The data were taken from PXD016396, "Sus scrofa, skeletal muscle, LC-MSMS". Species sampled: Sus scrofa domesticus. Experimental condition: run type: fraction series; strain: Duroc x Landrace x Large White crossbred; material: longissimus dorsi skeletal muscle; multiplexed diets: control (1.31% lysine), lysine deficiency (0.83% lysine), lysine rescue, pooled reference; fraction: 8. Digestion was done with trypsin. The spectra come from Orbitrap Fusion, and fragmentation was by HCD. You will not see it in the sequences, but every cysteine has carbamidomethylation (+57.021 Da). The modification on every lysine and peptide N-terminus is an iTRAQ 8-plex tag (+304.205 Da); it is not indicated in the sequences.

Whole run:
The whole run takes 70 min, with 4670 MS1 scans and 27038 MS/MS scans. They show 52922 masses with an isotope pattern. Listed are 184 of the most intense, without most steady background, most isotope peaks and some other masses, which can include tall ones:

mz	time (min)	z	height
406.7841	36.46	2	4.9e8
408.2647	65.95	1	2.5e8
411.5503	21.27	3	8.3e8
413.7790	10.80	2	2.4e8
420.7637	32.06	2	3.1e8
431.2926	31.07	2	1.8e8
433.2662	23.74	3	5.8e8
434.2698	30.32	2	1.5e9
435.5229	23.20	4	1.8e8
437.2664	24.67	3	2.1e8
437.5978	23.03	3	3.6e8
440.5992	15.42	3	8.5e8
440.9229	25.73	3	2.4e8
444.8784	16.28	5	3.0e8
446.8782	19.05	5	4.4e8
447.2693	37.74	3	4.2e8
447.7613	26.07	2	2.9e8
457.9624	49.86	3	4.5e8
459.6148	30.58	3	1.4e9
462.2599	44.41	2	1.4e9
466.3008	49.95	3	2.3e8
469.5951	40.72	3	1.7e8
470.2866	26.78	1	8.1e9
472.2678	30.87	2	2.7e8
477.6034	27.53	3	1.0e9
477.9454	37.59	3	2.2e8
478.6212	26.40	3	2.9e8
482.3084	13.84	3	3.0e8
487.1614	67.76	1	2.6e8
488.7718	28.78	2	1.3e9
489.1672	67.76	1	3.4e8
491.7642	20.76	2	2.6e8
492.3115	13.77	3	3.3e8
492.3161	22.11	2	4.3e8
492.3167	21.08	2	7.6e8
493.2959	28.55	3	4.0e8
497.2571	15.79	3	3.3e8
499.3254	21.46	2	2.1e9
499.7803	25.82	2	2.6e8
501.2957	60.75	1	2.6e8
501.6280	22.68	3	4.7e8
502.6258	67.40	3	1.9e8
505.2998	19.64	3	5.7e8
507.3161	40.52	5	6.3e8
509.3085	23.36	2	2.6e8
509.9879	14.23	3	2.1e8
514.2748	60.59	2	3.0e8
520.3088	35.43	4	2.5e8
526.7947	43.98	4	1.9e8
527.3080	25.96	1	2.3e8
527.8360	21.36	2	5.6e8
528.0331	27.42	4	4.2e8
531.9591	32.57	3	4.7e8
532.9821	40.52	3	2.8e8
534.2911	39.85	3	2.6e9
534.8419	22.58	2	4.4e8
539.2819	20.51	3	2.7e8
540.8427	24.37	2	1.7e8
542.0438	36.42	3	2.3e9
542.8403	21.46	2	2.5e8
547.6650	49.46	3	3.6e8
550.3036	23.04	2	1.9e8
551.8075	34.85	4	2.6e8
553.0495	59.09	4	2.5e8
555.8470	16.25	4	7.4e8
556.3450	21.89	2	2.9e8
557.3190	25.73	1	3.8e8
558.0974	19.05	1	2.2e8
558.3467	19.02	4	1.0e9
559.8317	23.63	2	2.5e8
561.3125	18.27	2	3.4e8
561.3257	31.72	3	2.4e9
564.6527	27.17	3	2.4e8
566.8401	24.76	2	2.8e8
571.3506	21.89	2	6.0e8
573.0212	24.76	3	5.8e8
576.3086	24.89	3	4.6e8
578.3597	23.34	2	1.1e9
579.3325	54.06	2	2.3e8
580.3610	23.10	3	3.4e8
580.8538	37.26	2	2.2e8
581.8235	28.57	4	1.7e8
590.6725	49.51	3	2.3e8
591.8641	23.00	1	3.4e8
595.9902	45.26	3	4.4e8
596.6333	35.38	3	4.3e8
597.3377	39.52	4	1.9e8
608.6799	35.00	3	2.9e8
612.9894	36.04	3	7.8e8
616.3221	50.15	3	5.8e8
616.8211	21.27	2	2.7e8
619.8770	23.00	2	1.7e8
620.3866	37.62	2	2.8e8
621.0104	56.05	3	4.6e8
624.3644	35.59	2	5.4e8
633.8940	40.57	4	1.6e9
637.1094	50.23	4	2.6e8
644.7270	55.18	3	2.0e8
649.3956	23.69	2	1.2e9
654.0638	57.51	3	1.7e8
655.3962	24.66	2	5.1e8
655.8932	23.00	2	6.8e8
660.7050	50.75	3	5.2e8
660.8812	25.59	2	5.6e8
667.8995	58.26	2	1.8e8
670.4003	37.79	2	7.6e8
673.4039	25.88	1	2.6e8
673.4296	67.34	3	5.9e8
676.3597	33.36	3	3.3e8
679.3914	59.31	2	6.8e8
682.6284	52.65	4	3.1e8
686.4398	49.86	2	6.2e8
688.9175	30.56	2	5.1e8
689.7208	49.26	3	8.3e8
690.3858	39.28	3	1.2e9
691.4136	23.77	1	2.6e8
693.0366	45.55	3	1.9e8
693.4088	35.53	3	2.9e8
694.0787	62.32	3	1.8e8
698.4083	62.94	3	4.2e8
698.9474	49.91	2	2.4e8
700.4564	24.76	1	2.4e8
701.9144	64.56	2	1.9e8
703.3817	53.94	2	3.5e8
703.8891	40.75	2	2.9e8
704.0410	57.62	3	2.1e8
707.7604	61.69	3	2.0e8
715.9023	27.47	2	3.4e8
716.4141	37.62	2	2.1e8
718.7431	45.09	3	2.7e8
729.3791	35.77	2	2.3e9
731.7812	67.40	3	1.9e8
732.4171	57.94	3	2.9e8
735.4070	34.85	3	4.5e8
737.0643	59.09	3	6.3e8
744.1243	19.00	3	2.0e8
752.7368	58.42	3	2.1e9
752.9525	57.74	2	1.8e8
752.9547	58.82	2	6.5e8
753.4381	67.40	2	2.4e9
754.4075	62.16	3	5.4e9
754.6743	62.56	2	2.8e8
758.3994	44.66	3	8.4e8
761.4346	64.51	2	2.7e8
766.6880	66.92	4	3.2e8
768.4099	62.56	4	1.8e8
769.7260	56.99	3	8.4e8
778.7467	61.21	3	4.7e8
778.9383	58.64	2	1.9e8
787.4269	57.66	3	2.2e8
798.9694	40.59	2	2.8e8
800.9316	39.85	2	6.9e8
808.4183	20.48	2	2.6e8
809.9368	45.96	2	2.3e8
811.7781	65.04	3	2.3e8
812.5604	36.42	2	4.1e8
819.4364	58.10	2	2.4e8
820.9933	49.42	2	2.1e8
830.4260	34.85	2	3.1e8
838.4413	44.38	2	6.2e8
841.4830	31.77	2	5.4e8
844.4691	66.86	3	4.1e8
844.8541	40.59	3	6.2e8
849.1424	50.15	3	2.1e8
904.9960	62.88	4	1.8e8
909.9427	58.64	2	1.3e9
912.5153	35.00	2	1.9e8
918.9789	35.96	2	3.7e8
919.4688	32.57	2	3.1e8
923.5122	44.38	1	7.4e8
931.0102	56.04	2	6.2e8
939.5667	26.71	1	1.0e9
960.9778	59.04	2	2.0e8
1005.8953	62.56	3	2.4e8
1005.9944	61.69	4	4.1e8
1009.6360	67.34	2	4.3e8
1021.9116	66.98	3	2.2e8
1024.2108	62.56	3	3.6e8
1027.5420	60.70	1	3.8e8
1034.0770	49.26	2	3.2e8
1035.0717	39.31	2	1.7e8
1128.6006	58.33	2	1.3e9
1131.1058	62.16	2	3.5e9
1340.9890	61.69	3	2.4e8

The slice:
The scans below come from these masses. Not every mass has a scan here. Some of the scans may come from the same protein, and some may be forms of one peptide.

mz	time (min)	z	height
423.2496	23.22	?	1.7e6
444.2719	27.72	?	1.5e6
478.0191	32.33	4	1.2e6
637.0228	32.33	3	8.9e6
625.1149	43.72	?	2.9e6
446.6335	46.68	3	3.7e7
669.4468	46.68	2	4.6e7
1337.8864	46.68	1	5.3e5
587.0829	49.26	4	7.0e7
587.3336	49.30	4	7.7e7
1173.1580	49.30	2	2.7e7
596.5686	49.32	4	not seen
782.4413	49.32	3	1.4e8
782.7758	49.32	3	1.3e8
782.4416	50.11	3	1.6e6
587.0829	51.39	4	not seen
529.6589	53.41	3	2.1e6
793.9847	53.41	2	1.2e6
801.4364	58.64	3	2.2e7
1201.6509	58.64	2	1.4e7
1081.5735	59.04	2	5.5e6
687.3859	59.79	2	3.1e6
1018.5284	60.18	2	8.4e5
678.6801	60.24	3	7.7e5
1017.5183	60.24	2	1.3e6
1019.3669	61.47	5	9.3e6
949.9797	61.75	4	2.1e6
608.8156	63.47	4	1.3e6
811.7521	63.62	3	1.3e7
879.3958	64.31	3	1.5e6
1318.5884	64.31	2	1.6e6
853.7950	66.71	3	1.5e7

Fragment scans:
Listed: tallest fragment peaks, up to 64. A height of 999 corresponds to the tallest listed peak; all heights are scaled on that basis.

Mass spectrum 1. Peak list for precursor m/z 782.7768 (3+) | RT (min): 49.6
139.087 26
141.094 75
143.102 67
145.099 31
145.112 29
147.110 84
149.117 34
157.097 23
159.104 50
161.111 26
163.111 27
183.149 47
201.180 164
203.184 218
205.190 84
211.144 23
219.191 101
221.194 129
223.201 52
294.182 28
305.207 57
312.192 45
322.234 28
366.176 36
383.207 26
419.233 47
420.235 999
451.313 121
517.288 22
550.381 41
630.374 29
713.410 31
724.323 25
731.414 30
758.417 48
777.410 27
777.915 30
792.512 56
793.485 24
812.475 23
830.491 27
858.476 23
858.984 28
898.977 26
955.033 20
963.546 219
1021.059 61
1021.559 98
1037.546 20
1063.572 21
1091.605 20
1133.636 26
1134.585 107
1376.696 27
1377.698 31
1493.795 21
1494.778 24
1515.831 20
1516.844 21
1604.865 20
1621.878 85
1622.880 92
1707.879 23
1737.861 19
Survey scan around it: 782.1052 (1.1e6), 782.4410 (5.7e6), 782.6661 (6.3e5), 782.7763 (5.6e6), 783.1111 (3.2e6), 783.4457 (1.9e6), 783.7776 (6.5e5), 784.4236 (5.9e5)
Labelled peaks: 451.313 y1 +K, 550.381 y2 +V, 792.512 y4 +LE, 1133.636 y7 +PED, 1515.831 y10 +PER, 758.417 y10^2, 858.476 y12^2 +TV, 963.546 y14^2 +PI, 420.235 b1 +D, 517.288 b2 +P, 630.374 b3 +I, 731.414 b4 +T, 830.491 b5 +V, 777.410 b11^2, 955.033 y14-17^2, 713.410 b4-18, 812.475 b5-18, 183.149 PI-28 internal, 211.144 PI internal, 294.182 PIT-18 internal, 312.192 PIT internal, 724.323 PERPED internal, 777.915 b11^2 isotope, 858.984 y12^2 isotope, 1516.844 y10 isotope
Sequences that fit:
- DPITVPERPEDLEVK picked at isotope +1 (99%)
Source protein: Titin (A0A480SN35)

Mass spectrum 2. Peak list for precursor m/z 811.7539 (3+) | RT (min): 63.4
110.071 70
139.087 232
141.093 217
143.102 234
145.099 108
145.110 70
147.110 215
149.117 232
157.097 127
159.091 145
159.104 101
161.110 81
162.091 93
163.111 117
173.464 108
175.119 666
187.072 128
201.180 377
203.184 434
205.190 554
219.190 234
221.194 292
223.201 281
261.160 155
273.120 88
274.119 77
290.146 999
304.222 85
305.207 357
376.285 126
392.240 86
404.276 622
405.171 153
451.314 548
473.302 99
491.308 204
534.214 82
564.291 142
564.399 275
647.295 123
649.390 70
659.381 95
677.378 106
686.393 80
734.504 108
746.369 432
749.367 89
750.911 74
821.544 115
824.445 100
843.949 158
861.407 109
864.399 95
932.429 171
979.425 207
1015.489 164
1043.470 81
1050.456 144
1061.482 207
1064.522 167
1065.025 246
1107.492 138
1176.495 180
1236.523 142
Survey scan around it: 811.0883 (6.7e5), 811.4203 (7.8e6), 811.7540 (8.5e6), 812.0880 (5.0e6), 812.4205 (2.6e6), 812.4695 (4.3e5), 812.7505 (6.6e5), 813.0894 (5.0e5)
Labelled peaks: 175.119 y1 +R, 290.146 y2 +D, 405.171 y3 +D, 534.214 y4 +E, 647.295 y5 +L, 746.369 y6 +V, 861.407 y7 +D, 932.429 y8 +A, 1061.482 y9 +E, 1176.495 y10 +D, 404.276 b1 +V, 491.308 b2 +S, 824.445 b4 +WF, 686.393 b6^2 +KD, 750.911 b7^2 +E, 843.949 b9^2 +AD, 273.120 y2-17, 1043.470 y9-18, 473.302 b2-18, 659.381 b3-18, 376.285 a1, 649.390 a3, 677.378 KDE internal, 159.091 imm(W)
Sequences that fit:
- VSWFKDEADVLEDDR picked at isotope +1 (99%)
Source protein: Titin (A0A480SN35)

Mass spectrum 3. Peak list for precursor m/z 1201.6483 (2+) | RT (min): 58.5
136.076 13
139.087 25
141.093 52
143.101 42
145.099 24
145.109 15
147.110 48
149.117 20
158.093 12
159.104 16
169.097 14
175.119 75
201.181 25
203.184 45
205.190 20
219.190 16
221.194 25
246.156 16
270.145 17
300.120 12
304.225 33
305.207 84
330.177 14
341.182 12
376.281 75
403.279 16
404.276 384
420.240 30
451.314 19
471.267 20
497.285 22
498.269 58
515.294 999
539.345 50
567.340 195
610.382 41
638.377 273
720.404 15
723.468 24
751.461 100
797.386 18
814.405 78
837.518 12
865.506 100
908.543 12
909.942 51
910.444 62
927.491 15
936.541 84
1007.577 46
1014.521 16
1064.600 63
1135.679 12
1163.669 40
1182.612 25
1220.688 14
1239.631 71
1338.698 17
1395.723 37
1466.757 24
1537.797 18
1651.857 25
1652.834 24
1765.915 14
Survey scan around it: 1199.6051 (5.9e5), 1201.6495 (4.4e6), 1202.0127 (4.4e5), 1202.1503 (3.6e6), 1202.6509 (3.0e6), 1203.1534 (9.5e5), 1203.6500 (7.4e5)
Labelled peaks: 175.119 y1 +R, 246.156 y2 +A, 515.294 y5 +PAT, 814.405 y8 +PSD, 927.491 y9 +L, 1014.521 y10 +S, 1182.612 y12 +PA, 1239.631 y13 +G, 1338.698 y14 +V, 1395.723 y15 +G, 1466.757 y16 +A, 1537.797 y17 +A, 1651.857 y18 +N, 404.276 b1 +V, 567.340 b2 +Y, 638.377 b3 +A, 751.461 b4 +I, 865.506 b5 +N, 936.541 b6 +A, 1007.577 b7 +A, 1064.600 b8 +G, 1163.669 b9 +V, 1220.688 b10 +G, 158.093 y1-17, 330.177 y3-17, 497.285 y5-18, 498.269 y5-17, 797.386 y8-17, 376.281 a1, 539.345 a2, 610.382 a3, 723.468 a4, 837.518 a5, 908.543 a6, 1135.679 a9, 169.097 PA internal, 270.145 PAT internal, 300.120 PSD internal, 341.182 PATA internal, 136.076 imm(Y)
Sequences that fit:
- VYAINAAGVGPASLPSDPATAR (99%)
Source protein: Titin (A0A480SN35)

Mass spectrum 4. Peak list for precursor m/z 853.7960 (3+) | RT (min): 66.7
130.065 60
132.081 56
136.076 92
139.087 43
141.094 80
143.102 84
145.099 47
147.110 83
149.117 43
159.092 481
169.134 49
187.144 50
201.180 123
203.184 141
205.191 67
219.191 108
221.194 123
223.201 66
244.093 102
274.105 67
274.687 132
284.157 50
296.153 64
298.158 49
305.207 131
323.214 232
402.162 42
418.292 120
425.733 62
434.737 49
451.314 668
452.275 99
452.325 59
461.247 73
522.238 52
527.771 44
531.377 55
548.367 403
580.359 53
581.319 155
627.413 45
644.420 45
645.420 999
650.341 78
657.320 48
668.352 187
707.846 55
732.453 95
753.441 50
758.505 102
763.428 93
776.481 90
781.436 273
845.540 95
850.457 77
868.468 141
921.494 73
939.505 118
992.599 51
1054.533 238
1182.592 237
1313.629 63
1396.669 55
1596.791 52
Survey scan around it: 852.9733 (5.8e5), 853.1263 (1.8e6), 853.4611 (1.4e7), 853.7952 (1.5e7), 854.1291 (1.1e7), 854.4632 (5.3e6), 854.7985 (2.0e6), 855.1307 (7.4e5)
Labelled peaks: 451.314 y1 +K, 548.367 y2 +P, 274.687 y2^2, 645.420 y3 +P, 323.214 y3^2, 758.505 y4 +L, 452.275 b1 +F, 581.319 b2 +E, 668.352 b3 +S, 781.436 b4 +I, 868.468 b5 +S, 939.505 b6 +A, 1054.533 b7 +D, 1182.592 b8 +Q, 1313.629 b9 +M, 627.413 y3-18, 650.341 b3-18, 763.428 b4-18, 850.457 b5-18, 921.494 b6-18, 1396.669 b10-18, 1596.791 b12-18, 753.441 a4, 244.093 DQ internal, 402.162 SADQ internal, 159.092 imm(W)
Sequences that fit:
- FESISADQMTLSWLPPK picked at isotope +1 (99%)
Source protein: Titin (A0A480SN35)

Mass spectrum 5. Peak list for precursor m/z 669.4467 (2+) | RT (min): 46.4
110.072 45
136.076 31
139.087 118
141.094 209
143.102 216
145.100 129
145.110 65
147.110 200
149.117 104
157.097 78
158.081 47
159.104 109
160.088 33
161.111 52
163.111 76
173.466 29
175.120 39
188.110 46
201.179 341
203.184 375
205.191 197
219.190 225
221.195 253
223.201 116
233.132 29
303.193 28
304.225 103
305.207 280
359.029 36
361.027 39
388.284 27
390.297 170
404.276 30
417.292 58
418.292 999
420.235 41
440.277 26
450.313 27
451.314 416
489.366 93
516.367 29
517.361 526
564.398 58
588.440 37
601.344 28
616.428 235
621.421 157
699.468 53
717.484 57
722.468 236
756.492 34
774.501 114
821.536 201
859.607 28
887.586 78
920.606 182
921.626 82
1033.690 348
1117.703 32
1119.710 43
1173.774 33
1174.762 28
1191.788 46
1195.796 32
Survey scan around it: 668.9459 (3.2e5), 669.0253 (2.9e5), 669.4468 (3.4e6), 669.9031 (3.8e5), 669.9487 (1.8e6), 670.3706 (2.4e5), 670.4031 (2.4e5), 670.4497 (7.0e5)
Labelled peaks: 451.314 y1 +K, 564.398 y2 +L, 621.421 y3 +G, 722.468 y4 +T, 821.536 y5 +V, 920.606 y6 +V, 418.292 b1 +L, 517.361 b2 +V, 616.428 b3 +V, 717.484 b4 +T, 774.501 b5 +G, 887.586 b6 +L, 699.468 b4-18, 756.492 b5-18, 390.297 a1, 489.366 a2, 588.440 a3
Sequences that fit:
- LVVTGLK (99%)
Source protein: Titin (A0A480SN35)

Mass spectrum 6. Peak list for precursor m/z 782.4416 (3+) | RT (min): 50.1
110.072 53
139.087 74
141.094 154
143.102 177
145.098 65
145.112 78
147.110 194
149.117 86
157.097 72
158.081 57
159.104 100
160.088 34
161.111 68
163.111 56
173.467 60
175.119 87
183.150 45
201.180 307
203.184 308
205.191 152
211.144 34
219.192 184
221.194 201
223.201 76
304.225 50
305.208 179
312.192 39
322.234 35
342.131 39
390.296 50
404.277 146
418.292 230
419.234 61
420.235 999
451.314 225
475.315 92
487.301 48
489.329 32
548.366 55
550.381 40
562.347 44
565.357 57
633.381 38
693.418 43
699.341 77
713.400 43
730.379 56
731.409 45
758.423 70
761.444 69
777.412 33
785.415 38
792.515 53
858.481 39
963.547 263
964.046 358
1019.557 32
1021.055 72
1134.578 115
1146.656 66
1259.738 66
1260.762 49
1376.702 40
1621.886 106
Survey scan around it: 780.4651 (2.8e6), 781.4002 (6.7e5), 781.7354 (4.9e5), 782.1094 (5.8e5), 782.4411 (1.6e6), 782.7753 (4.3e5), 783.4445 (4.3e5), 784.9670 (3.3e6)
Labelled peaks: 451.314 y1 +K, 550.381 y2 +V, 792.515 y4 +LE, 758.423 y10^2, 858.481 y12^2 +TV, 963.547 y14^2 +PI, 420.235 b1 +D, 777.412 b11^2, 1019.557 y6-17, 312.192 PIT internal, 342.131 PED internal, 964.046 y14^2 isotope
Sequences that fit:
- DPITVPERPEDLEVK (90%)
Source protein: Titin (A0A480SN35)

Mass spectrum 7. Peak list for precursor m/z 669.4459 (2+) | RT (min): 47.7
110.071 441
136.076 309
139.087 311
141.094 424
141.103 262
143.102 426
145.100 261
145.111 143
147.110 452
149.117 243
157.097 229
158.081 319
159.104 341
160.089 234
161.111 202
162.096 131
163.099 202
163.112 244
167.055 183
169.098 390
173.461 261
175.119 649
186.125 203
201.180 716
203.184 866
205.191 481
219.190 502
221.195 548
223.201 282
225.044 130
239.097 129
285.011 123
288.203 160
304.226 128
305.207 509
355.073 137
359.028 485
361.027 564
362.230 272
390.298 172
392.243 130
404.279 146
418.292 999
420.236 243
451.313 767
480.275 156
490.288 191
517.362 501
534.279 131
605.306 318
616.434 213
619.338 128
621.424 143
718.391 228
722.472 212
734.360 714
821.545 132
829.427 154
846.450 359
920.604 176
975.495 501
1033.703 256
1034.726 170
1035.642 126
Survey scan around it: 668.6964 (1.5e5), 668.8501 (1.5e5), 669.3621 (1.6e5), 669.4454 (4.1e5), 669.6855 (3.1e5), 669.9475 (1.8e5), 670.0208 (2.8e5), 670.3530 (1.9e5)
Same precursor as scan 5. Shared peaks include that scan's b1, b2, b3, y1, y3, y4, y5 and y6.
Labelled peaks: 451.313 y1 +K, 621.424 y3 +GL, 722.472 y4 +T, 821.545 y5 +V, 920.604 y6 +V, 418.292 b1 +L, 517.362 b2 +V, 616.434 b3 +V, 390.298 a1
Sequences that fit:
- LVVTGLK (95%)
Source protein: Titin (A0A480SN35)

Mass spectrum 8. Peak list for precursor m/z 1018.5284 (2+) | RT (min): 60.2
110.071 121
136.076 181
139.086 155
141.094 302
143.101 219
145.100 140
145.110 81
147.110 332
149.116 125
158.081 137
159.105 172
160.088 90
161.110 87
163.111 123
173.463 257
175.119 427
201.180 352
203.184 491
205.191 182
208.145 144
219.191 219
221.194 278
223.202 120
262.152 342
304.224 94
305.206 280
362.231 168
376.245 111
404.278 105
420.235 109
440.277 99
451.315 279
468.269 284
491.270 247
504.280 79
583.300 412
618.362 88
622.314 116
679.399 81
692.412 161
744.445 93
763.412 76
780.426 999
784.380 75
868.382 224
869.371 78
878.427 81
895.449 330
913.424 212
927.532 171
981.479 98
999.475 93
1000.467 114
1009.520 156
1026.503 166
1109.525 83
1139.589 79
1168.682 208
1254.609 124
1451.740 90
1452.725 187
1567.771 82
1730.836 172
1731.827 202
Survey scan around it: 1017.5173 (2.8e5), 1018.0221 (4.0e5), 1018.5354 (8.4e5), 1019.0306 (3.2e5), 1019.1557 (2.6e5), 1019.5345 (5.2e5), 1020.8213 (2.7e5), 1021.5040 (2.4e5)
Labelled peaks: 175.119 y1 +R, 262.152 y2 +S, 504.280 y4 +LE, 780.426 y6 +YI, 895.449 y7 +N(+0.98), 1451.740 y13, 583.300 b2 +YD, 784.380 b5 +GGS, 913.424 b6 +E, 1026.503 b7 +I, 1139.589 b8 +I, 1254.609 b9 +N(+0.98), 878.427 y7-17, 622.314 b3-18, 440.277 a1, 136.076 imm(Y)
Sequences that fit:
- YDGGSEIIN(+0.98)YILESR picked at isotope +2 (90%)
Source protein: Titin (A0A480SN35)

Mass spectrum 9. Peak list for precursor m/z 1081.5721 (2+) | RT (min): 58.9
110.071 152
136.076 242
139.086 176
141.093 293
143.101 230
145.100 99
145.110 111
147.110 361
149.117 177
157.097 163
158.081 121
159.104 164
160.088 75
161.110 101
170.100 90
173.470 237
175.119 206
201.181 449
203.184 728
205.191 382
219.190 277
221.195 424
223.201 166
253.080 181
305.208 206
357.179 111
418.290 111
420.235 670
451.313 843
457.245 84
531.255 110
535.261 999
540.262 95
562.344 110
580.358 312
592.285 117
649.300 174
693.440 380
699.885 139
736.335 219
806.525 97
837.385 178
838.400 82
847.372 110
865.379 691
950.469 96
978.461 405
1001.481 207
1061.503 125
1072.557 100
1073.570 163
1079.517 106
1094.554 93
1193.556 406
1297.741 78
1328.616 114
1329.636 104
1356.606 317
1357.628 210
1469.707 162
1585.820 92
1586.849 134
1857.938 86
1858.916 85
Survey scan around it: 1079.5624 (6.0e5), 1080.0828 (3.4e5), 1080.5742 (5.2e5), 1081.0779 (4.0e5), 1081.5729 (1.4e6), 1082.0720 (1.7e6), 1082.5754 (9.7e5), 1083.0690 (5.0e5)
Labelled peaks: 451.313 y1 +K, 580.358 y2 +E, 693.440 y3 +L, 806.525 y4 +I, 1297.741 y8, 420.235 b1 +D, 535.261 b2 +D, 592.285 b3 +G, 649.300 b4 +G, 736.335 b5 +S, 865.379 b6 +E, 978.461 b7 +I, 1079.517 b8 +T, 1193.556 b9 +N, 1356.606 b10 +Y, 1469.707 b11 +I, 562.344 y2-18, 847.372 b6-18, 1061.503 b8-18, 837.385 a6, 950.469 a7, 1328.616 a10, 1072.557 precursor-18^2, 136.076 imm(Y), 305.208 cleaved tag
Sequences that fit:
- DDGGSEITNYILEK (50%)
- DDGGSEITNYIIEK (50%)
The I/L forms fit the peaks equally well.
Source protein: Titin (A0A480SN35)

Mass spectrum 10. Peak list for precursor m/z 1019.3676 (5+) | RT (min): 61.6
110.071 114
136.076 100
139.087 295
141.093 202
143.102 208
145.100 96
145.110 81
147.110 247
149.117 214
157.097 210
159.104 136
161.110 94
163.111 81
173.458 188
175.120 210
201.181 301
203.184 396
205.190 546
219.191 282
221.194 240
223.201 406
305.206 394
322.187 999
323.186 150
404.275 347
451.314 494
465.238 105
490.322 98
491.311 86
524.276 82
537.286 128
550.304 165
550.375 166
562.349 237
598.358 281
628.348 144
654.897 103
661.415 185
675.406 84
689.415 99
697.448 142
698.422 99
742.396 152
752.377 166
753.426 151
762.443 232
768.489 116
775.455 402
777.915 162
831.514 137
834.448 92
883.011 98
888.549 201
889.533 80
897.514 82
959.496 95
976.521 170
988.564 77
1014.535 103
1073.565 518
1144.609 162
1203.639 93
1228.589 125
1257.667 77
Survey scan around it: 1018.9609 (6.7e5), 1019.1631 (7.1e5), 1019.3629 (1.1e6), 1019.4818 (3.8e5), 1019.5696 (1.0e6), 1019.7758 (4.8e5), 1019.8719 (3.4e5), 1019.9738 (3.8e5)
Labelled peaks: 175.120 y1 +R, 322.187 y2 +F, 550.304 y4 +LD, 976.521 y8, 1073.565 y9 +P, 537.286 y9^2, 1144.609 y10 +A, 1257.667 y11 +L, 404.275 b1 +V, 491.311 b2 +S, 562.349 b3 +A, 661.415 b4 +V, 775.455 b5 +N, 888.549 b6 +I, 831.514 b11^2, 959.496 y8-17, 988.564 b14-17^2, 524.276 PPTLD internal, 675.406 GQGK internal
Sequences that fit:
- VSAVNIVGQGKPSFCTKPITCKDELAPPTLDLDFR picked at isotope +2 (90%)
Source protein: Titin (A0A480SN35)

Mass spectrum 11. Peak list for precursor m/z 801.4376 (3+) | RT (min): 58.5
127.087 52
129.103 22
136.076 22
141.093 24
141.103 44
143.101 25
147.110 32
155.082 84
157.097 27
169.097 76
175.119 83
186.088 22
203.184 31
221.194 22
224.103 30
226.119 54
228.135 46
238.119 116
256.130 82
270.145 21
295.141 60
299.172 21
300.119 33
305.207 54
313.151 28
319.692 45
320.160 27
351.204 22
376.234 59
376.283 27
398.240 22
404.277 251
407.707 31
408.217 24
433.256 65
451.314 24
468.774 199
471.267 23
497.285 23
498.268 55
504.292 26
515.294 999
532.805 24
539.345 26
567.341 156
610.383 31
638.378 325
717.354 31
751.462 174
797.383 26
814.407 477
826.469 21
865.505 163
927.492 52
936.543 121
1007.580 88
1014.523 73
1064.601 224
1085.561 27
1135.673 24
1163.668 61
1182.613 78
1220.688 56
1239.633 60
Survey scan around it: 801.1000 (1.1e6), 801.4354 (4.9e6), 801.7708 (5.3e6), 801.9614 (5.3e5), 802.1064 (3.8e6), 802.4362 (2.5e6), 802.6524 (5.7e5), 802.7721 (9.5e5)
Same neutral mass as scan 3, at another charge and at about the same time. Shared peaks include scan 3's b10, y1, y5, y8, y9, y10, y12 and y13.
Labelled peaks: 175.119 y1 +R, 515.294 y5, 717.354 y7 +SD, 814.407 y8 +P, 407.707 y8^2, 927.492 y9 +L, 1014.523 y10 +S, 1085.561 y11 +A, 1182.613 y12 +P, 1239.633 y13 +G, 404.277 b1 +V, 567.341 b2 +Y, 638.378 b3 +A, 751.462 b4 +I, 865.505 b5 +N, 936.543 b6 +A, 1007.580 b7 +A, 1064.601 b8 +G, 1163.668 b9 +V, 1220.688 b10 +G, 497.285 y5-18, 498.268 y5-17, 797.383 y8-17, 376.283 a1, 539.345 a2, 610.383 a3, 1135.673 a9, 127.087 GP-28 internal, 129.103 GV-28 internal, 141.103 PA-28 internal, 155.082 GP internal, 157.097 GV internal, 169.097 PA internal, 186.088 NA internal, 226.119 GPA internal, 228.135 IN internal, 238.119 PAS-18 internal, 256.130 PAS internal, 270.145 PAT internal, 299.172 AIN internal, 300.119 PSD internal, 313.151 GPAS internal, 136.076 imm(Y)
Sequences that fit:
- VYAINAAGVGPASLPSDPATAR (99%)
Source protein: Titin (A0A480SN35)

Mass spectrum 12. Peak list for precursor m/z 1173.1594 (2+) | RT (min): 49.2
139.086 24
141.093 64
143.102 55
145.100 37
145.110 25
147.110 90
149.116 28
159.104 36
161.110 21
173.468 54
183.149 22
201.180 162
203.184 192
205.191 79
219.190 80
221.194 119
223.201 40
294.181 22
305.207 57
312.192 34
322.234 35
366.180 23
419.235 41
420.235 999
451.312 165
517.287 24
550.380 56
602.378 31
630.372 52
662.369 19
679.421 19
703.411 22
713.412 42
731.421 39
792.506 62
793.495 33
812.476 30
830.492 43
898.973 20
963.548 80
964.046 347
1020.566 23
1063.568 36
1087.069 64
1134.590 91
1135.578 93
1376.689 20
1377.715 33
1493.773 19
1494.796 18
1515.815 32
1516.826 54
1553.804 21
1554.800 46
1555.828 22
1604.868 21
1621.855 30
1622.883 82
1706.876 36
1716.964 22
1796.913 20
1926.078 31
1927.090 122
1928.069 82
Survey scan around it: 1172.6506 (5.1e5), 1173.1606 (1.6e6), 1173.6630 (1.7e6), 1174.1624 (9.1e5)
The same neutral mass as scan 6, in a different charge state. The peaks in common include that scan's b1, y1, y2, y4 and y14^2.
Labelled peaks: 451.312 y1 +K, 550.380 y2 +V, 679.421 y3 +E, 792.506 y4 +L, 1515.815 y10, 1926.078 y14, 963.548 y14^2, 420.235 b1 +D, 517.287 b2 +P, 630.372 b3 +I, 731.421 b4 +T, 830.492 b5 +V, 1553.804 b11, 713.412 b4-18, 812.476 b5-18, 602.378 a3, 305.207 cleaved tag, 1516.826 y10 isotope
Sequences that fit:
- DPITVPERPEDLEVK (99%)
Source protein: Titin (A0A480SN35)

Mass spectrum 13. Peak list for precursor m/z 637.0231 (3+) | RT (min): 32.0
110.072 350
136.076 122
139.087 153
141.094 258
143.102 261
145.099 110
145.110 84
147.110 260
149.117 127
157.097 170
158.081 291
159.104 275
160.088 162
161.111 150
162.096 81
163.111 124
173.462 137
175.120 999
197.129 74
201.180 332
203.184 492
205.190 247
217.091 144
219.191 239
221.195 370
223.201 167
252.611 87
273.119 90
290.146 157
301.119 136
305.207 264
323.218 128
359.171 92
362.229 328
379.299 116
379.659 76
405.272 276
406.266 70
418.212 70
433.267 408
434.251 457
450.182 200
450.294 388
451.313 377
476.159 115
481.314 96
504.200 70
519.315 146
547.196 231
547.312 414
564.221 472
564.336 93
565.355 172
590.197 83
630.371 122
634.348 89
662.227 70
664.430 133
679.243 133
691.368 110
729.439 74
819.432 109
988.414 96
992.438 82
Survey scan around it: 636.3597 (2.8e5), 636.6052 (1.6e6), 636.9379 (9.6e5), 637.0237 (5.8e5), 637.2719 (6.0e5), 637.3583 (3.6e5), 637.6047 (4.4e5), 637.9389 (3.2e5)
Labelled peaks: 451.313 y1 +K, 565.355 y2 +N, 664.430 y3 +V, 434.251 b1 +E, 630.371 b3 +PV, 729.439 b4 +V, 110.072 imm(H), 136.076 imm(Y)
Sequences that fit:
- EPVVYDTHVNK (90%)
Source protein: Titin (A0A480SN35)

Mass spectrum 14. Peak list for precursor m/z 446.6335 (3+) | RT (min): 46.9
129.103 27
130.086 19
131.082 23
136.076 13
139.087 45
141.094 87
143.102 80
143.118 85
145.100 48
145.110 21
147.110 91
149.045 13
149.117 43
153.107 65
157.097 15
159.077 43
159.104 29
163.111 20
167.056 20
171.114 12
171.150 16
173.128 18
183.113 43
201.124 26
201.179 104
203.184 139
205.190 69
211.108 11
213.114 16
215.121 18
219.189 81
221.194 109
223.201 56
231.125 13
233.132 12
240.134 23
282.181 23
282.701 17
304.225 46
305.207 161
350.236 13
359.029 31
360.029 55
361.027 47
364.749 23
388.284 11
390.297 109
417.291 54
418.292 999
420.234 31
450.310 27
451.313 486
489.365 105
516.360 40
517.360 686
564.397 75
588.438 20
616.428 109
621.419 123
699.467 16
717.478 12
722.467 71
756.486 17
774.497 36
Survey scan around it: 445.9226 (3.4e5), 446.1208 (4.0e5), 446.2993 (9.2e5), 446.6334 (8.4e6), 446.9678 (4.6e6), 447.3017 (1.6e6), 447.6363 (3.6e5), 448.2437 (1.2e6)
Same neutral mass as scan 5, at another charge. Recurring here: scan 5's b2, b3, b4, b5, y1, y2, y3 and y4.
Labelled peaks: 451.313 y1 +K, 564.397 y2 +L, 282.701 y2^2, 621.419 y3 +G, 722.467 y4 +T, 418.292 b1 +L, 517.360 b2 +V, 616.428 b3 +V, 717.478 b4 +T, 774.497 b5 +G, 699.467 b4-18, 756.486 b5-18, 390.297 a1, 489.365 a2, 588.438 a3, 131.082 TG-28 internal, 159.077 TG internal, 173.128 VT-28 internal, 183.113 VT-18 internal, 201.124 VT internal
Sequences that fit:
- LVVTGLK (98%)
Source protein: Titin (A0A480SN35)

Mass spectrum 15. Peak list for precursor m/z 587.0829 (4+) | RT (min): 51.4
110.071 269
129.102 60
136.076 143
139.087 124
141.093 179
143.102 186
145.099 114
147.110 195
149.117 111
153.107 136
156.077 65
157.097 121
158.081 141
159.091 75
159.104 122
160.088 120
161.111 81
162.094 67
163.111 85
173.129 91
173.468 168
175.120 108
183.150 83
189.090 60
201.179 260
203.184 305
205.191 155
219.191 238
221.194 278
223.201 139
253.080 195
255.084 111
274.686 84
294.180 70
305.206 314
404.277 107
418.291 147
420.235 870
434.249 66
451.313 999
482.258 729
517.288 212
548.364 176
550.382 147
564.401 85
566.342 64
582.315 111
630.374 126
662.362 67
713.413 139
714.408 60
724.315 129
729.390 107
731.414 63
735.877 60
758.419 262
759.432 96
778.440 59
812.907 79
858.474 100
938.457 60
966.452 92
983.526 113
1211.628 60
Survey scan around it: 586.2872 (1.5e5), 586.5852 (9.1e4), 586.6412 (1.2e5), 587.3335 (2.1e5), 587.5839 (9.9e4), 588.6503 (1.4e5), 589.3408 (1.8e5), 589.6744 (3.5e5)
Same neutral mass as scan 6, in a different charge state. Shared peaks include that scan's b1, y1, y2, y10^2 and y12^2.
Labelled peaks: 451.313 y1 +K, 550.382 y2 +V, 758.419 y10^2, 858.474 y12^2 +TV, 420.235 b1 +D, 517.288 b2 +P, 630.374 b3 +I, 731.414 b4 +T, 713.413 b4-18, 724.315 PERPED internal
Sequences that fit:
- DPITVPERPEDLEVK (99%)
Source protein: Titin (A0A480SN35)

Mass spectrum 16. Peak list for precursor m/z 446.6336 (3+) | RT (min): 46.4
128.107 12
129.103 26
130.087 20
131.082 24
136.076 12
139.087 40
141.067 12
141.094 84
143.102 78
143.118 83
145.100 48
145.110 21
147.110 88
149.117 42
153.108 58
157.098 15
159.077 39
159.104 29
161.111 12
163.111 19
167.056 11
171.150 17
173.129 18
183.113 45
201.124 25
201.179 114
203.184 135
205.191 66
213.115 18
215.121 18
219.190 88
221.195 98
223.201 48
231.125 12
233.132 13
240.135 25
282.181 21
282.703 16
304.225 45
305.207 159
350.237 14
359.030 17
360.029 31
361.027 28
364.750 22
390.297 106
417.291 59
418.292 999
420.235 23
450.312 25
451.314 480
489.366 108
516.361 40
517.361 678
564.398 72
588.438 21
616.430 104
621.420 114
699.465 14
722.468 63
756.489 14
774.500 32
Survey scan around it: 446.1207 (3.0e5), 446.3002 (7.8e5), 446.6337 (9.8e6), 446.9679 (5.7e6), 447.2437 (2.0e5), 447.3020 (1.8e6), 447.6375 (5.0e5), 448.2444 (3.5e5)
Same neutral mass as scan 5, at another charge and at about the same time. Shared peaks include that scan's b1, b2, b3, b5, y1, y2, y3 and y4.
Labelled peaks: 451.314 y1 +K, 564.398 y2 +L, 282.703 y2^2, 621.420 y3 +G, 722.468 y4 +T, 418.292 b1 +L, 517.361 b2 +V, 616.430 b3 +V, 774.500 b5 +TG, 699.465 b4-18, 756.489 b5-18, 390.297 a1, 489.366 a2, 588.438 a3, 131.082 TG-28 internal, 159.077 TG internal, 173.129 VT-28 internal, 183.113 VT-18 internal, 201.124 VT internal
Sequences that fit:
- LVVTGLK (98%)
Source protein: Titin (A0A480SN35)

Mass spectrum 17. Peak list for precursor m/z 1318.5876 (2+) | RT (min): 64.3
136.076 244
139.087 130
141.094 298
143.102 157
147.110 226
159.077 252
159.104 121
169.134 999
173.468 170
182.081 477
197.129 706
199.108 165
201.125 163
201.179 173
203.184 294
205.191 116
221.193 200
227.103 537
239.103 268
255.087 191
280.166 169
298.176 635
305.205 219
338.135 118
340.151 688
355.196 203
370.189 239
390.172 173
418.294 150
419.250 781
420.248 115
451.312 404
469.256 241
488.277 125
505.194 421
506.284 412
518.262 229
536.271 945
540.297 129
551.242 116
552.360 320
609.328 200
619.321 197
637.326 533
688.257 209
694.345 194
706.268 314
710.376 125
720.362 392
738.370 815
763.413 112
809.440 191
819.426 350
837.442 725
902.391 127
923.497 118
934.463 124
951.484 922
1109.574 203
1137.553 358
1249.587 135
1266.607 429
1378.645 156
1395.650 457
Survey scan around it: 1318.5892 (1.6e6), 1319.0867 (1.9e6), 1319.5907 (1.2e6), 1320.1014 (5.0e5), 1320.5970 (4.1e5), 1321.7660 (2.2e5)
Labelled peaks: 182.081 y1 +Y, 239.103 y2 +G, 340.151 y3 +T, 536.271 y5 +PV, 419.250 b1 +N, 506.284 b2 +S, 637.326 b3 +M, 738.370 b4 +T, 837.442 b5 +V, 951.484 b6 +N, 1137.553 b7 +W, 1266.607 b8 +E, 1395.650 b9 +E, 518.262 y5-18, 488.277 b2-18, 619.321 b3-18, 720.362 b4-18, 819.426 b5-18, 934.463 b6-17, 1249.587 b8-17, 1378.645 b9-17, 609.328 a3, 710.376 a4, 1109.574 a7, 159.077 TG internal, 169.134 PV-28 internal, 197.129 PV internal, 199.108 EP-28 internal, 201.125 TV internal, 227.103 EP internal, 280.166 PVT-18 internal, 298.176 PVT internal, 355.196 PVTG internal, 505.194 PEYD internal, 136.076 imm(Y)
Sequences that fit:
- NSMTVNWEEPEYDGGSPVTGY (99%)
Source protein: Titin (A0A480SN35)

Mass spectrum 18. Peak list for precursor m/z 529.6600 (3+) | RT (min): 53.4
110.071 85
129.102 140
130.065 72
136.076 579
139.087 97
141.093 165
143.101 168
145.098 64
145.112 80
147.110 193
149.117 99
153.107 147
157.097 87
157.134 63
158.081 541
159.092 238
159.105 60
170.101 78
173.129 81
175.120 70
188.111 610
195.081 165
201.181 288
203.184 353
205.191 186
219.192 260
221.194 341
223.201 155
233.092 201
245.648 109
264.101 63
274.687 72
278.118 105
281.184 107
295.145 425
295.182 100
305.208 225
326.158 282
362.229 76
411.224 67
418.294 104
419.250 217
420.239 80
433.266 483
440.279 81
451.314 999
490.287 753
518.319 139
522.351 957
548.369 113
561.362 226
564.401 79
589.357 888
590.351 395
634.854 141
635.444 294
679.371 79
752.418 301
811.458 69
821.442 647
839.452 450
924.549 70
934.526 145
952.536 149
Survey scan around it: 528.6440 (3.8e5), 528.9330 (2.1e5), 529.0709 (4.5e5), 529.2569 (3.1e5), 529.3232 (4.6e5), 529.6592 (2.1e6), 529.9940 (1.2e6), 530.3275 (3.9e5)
Labelled peaks: 451.314 y1 +K, 522.351 y2 +A, 635.444 y3 +L, 433.266 b1 +Q, 490.287 b2 +G, 589.357 b3 +V, 752.418 b4 +Y, 839.452 b5 +S, 952.536 b6 +L, 821.442 b5-18, 934.526 b6-18, 561.362 a3, 811.458 a5, 129.102 GV-28 internal, 157.097 GV internal, 136.076 imm(Y), 305.208 cleaved tag
Sequences that fit:
- QGVYSLLAK (99%)
Source protein: Titin (A0A480SN35)

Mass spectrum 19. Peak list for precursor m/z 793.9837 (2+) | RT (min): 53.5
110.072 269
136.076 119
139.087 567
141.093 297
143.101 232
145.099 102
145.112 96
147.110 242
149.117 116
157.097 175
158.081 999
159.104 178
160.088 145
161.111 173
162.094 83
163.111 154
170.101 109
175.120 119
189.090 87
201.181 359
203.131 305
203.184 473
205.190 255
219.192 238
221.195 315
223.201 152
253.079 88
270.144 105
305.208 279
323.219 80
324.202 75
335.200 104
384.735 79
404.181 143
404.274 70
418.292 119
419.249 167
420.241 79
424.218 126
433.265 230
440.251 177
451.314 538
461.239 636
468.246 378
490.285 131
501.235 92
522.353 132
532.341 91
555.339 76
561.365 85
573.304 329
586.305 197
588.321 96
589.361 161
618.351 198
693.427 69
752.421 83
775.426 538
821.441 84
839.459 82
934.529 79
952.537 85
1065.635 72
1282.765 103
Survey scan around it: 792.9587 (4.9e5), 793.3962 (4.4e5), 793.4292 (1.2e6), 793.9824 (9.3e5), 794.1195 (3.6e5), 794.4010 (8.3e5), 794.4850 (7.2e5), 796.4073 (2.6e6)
The same neutral mass as scan 18, in a different charge state and at about the same time. Recurring here: that scan's b1, b2, b3, b4, b5, b6, y1 and y2.
Labelled peaks: 451.314 y1 +K, 522.353 y2 +A, 433.265 b1 +Q, 490.285 b2 +G, 589.361 b3 +V, 752.421 b4 +Y, 839.459 b5 +S, 952.537 b6 +L, 1065.635 b7 +L, 821.441 b5-18, 934.529 b6-18, 561.365 a3, 136.076 imm(Y)
Sequences that fit:
- QGVYSLLAK (90%)
Source protein: Titin (A0A480SN35)

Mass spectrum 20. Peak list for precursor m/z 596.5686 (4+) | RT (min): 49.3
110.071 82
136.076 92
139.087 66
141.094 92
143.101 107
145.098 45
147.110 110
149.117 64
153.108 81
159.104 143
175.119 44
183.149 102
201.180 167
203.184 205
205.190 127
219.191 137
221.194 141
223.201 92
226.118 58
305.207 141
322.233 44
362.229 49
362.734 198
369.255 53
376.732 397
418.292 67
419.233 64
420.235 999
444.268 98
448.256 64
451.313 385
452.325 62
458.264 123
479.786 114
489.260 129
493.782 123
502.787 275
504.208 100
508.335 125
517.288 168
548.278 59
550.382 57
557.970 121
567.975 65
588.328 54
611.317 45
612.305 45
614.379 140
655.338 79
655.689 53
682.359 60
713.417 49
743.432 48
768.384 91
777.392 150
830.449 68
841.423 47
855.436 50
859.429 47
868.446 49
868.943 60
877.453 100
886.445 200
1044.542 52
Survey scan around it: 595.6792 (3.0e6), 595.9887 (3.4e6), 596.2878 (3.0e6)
Labelled peaks: 451.313 y1 +K, 550.382 y2 +V, 777.392 y10^2, 877.453 y12^2 +TV, 655.338 y14^3 +PI, 420.235 b1 +D, 517.288 b2 +P, 768.384 y10-18^2, 868.446 y12-18^2, 868.943 y12-17^2, 713.417 b4-18, 305.207 cleaved tag
Sequences that fit:
- DPITVPERPEDLEVK with a calcium ion in place of two protons (+37.947 Da) (unlocalised) (40%)
- anything else (60%)
Source protein: Titin (A0A480SN35), if the peptide is right

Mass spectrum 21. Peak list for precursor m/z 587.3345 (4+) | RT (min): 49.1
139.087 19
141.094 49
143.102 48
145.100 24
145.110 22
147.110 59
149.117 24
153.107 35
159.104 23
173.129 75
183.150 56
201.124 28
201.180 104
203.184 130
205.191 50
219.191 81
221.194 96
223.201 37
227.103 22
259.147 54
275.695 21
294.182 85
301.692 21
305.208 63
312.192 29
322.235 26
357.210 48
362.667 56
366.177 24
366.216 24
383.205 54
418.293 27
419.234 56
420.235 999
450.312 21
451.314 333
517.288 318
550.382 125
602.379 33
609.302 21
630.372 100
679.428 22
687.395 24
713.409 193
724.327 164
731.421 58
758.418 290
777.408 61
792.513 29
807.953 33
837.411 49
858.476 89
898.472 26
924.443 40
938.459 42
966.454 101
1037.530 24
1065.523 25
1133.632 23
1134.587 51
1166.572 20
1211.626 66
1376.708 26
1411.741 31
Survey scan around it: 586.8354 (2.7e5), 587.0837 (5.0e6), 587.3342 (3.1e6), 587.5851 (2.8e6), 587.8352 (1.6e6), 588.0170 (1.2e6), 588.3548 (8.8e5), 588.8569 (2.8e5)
Labelled peaks: 451.314 y1 +K, 550.382 y2 +V, 275.695 y2^2, 679.428 y3 +E, 792.513 y4 +L, 1133.632 y7 +PED, 758.418 y10^2 +PER, 807.953 y11^2 +V, 858.476 y12^2 +T, 420.235 b1 +D, 517.288 b2 +P, 630.372 b3 +I, 731.421 b4 +T, 777.408 b11^2, 898.472 b13^2 +LE, 713.409 b4-18, 602.379 a3, 173.129 TV-28 internal, 201.124 TV internal, 227.103 PE internal, 294.182 PIT-18 internal, 312.192 PIT internal, 383.205 PER internal, 724.327 PERPED internal
Sequences that fit:
- DPITVPERPEDLEVK picked at isotope +1 (99%)
Source protein: Titin (A0A480SN35)

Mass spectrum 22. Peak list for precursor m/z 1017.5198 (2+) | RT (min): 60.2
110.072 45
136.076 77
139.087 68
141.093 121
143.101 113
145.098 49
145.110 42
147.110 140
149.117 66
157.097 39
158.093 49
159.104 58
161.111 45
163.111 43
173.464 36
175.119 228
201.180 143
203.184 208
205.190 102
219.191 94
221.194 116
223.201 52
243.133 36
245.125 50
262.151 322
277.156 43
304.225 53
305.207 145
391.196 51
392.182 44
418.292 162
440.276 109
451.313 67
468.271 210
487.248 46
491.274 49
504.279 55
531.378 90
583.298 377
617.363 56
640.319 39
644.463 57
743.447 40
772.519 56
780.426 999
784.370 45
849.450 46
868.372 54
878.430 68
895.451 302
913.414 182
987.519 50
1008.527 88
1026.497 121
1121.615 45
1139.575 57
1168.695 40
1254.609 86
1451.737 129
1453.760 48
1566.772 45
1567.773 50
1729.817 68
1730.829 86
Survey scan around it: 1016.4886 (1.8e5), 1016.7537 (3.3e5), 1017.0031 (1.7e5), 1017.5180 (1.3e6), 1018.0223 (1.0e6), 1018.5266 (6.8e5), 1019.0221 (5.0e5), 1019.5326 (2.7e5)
Labelled peaks: 175.119 y1 +R, 262.151 y2 +S, 391.196 y3 +E, 504.279 y4 +L, 617.363 y5 +I, 780.426 y6 +Y, 895.451 y7 +N(+0.98), 1008.527 y8 +I, 1121.615 y9 +I, 1451.737 y13, 1566.772 y14 +D, 468.271 b1 +Y, 583.298 b2 +D, 640.319 b3 +G, 784.370 b5 +GS, 913.414 b6 +E, 1026.497 b7 +I, 1139.575 b8 +I, 1254.609 b9 +N(+0.98), 158.093 y1-17, 245.125 y2-17, 487.248 y4-17, 878.430 y7-17, 440.276 a1, 243.133 EI internal, 392.182 IN(+0.98)Y internal, 136.076 imm(Y), 1567.773 y14 isotope
Sequences that fit:
- YDGGSEIIN(+0.98)YILESR (99%)
Source protein: Titin (A0A480SN35)

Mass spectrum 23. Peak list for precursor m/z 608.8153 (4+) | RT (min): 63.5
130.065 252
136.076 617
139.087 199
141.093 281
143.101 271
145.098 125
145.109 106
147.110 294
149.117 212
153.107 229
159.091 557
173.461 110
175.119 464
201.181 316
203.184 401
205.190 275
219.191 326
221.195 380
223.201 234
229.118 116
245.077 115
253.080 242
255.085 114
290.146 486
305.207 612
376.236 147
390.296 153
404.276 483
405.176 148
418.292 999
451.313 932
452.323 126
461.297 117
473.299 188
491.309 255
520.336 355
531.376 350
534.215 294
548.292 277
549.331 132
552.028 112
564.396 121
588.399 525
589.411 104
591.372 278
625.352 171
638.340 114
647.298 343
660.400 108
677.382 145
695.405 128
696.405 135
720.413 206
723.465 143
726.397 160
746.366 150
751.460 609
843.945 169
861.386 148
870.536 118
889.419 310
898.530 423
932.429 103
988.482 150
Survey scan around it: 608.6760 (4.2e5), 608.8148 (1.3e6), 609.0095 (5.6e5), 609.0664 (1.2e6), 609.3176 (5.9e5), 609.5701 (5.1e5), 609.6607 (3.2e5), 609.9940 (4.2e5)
Labelled peaks: 175.119 y1 +R, 290.146 y2 +D, 405.176 y3 +D, 534.215 y4 +E, 647.298 y5 +L, 746.366 y6 +V, 861.386 y7 +D, 932.429 y8 +A, 404.276 b1 +V, 491.309 b2 +S, 677.382 b3 +W, 843.945 b9^2, 473.299 b2-18, 695.405 FKD internal, 159.091 imm(W)
Sequences that fit:
- VSWFKDEADVLEDDR (99%)
Source protein: Titin (A0A480SN35)

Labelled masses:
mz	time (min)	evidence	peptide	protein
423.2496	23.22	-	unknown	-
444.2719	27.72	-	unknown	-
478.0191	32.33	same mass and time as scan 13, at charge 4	EPVVYDTHVNK	Titin (A0A480SN35)
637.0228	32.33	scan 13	EPVVYDTHVNK	Titin (A0A480SN35)
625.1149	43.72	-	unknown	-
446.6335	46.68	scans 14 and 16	LVVTGLK	Titin (A0A480SN35)
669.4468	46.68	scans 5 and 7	LVVTGLK	Titin (A0A480SN35)
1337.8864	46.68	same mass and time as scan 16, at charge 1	LVVTGLK	Titin (A0A480SN35)
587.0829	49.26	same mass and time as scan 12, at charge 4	DPITVPERPEDLEVK	Titin (A0A480SN35)
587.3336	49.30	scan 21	DPITVPERPEDLEVK picked at isotope +1	Titin (A0A480SN35)
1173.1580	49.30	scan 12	DPITVPERPEDLEVK	Titin (A0A480SN35)
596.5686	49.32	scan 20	DPITVPERPEDLEVK and a calcium ion in place of two protons (+37.947 Da), position not fixed by the fragments (only a guess)	Titin (A0A480SN35), if the peptide is right
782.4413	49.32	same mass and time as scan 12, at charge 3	DPITVPERPEDLEVK	Titin (A0A480SN35)
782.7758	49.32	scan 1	DPITVPERPEDLEVK picked at isotope +1	Titin (A0A480SN35)
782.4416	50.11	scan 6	DPITVPERPEDLEVK	Titin (A0A480SN35)
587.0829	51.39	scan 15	DPITVPERPEDLEVK	Titin (A0A480SN35)
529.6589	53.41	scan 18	QGVYSLLAK	Titin (A0A480SN35)
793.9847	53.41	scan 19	QGVYSLLAK	Titin (A0A480SN35)
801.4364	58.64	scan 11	VYAINAAGVGPASLPSDPATAR	Titin (A0A480SN35)
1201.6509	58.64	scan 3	VYAINAAGVGPASLPSDPATAR	Titin (A0A480SN35)
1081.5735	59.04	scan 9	DDGGSEITNYILEK (I or L uncertain)	Titin (A0A480SN35)
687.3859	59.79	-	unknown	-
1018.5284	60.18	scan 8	YDGGSEIIN(+0.98)YILESR picked at isotope +2	Titin (A0A480SN35)
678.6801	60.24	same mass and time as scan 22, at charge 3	YDGGSEIIN(+0.98)YILESR	Titin (A0A480SN35)
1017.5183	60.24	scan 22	YDGGSEIIN(+0.98)YILESR	Titin (A0A480SN35)
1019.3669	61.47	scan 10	VSAVNIVGQGKPSFCTKPITCKDELAPPTLDLDFR picked at isotope +2	Titin (A0A480SN35)
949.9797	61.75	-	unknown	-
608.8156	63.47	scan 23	VSWFKDEADVLEDDR	Titin (A0A480SN35)
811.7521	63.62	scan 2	VSWFKDEADVLEDDR picked at isotope +1	Titin (A0A480SN35)
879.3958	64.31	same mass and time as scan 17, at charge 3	NSMTVNWEEPEYDGGSPVTGY	Titin (A0A480SN35)
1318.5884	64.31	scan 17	NSMTVNWEEPEYDGGSPVTGY	Titin (A0A480SN35)
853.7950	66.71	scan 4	FESISADQMTLSWLPPK picked at isotope +1	Titin (A0A480SN35)

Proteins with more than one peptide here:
- Scans 1, 2, 3, 4, 5, 6, 7, 8, 9, 10, 11, 12, 13, 14, 15, 16, 17, 18, 19, 21, 22 and 23: 11 peptides of Titin (A0A480SN35). These scans cover residues 10937-10947, 11001-11017, 11106-11126, 11170-11191, 11255-11261, 11365-11373, 11487-11501, 11517-11531, 11566-11600, 11625-11639 and 11713-11726 of its 28113 residues. Scan 20 may belong here too.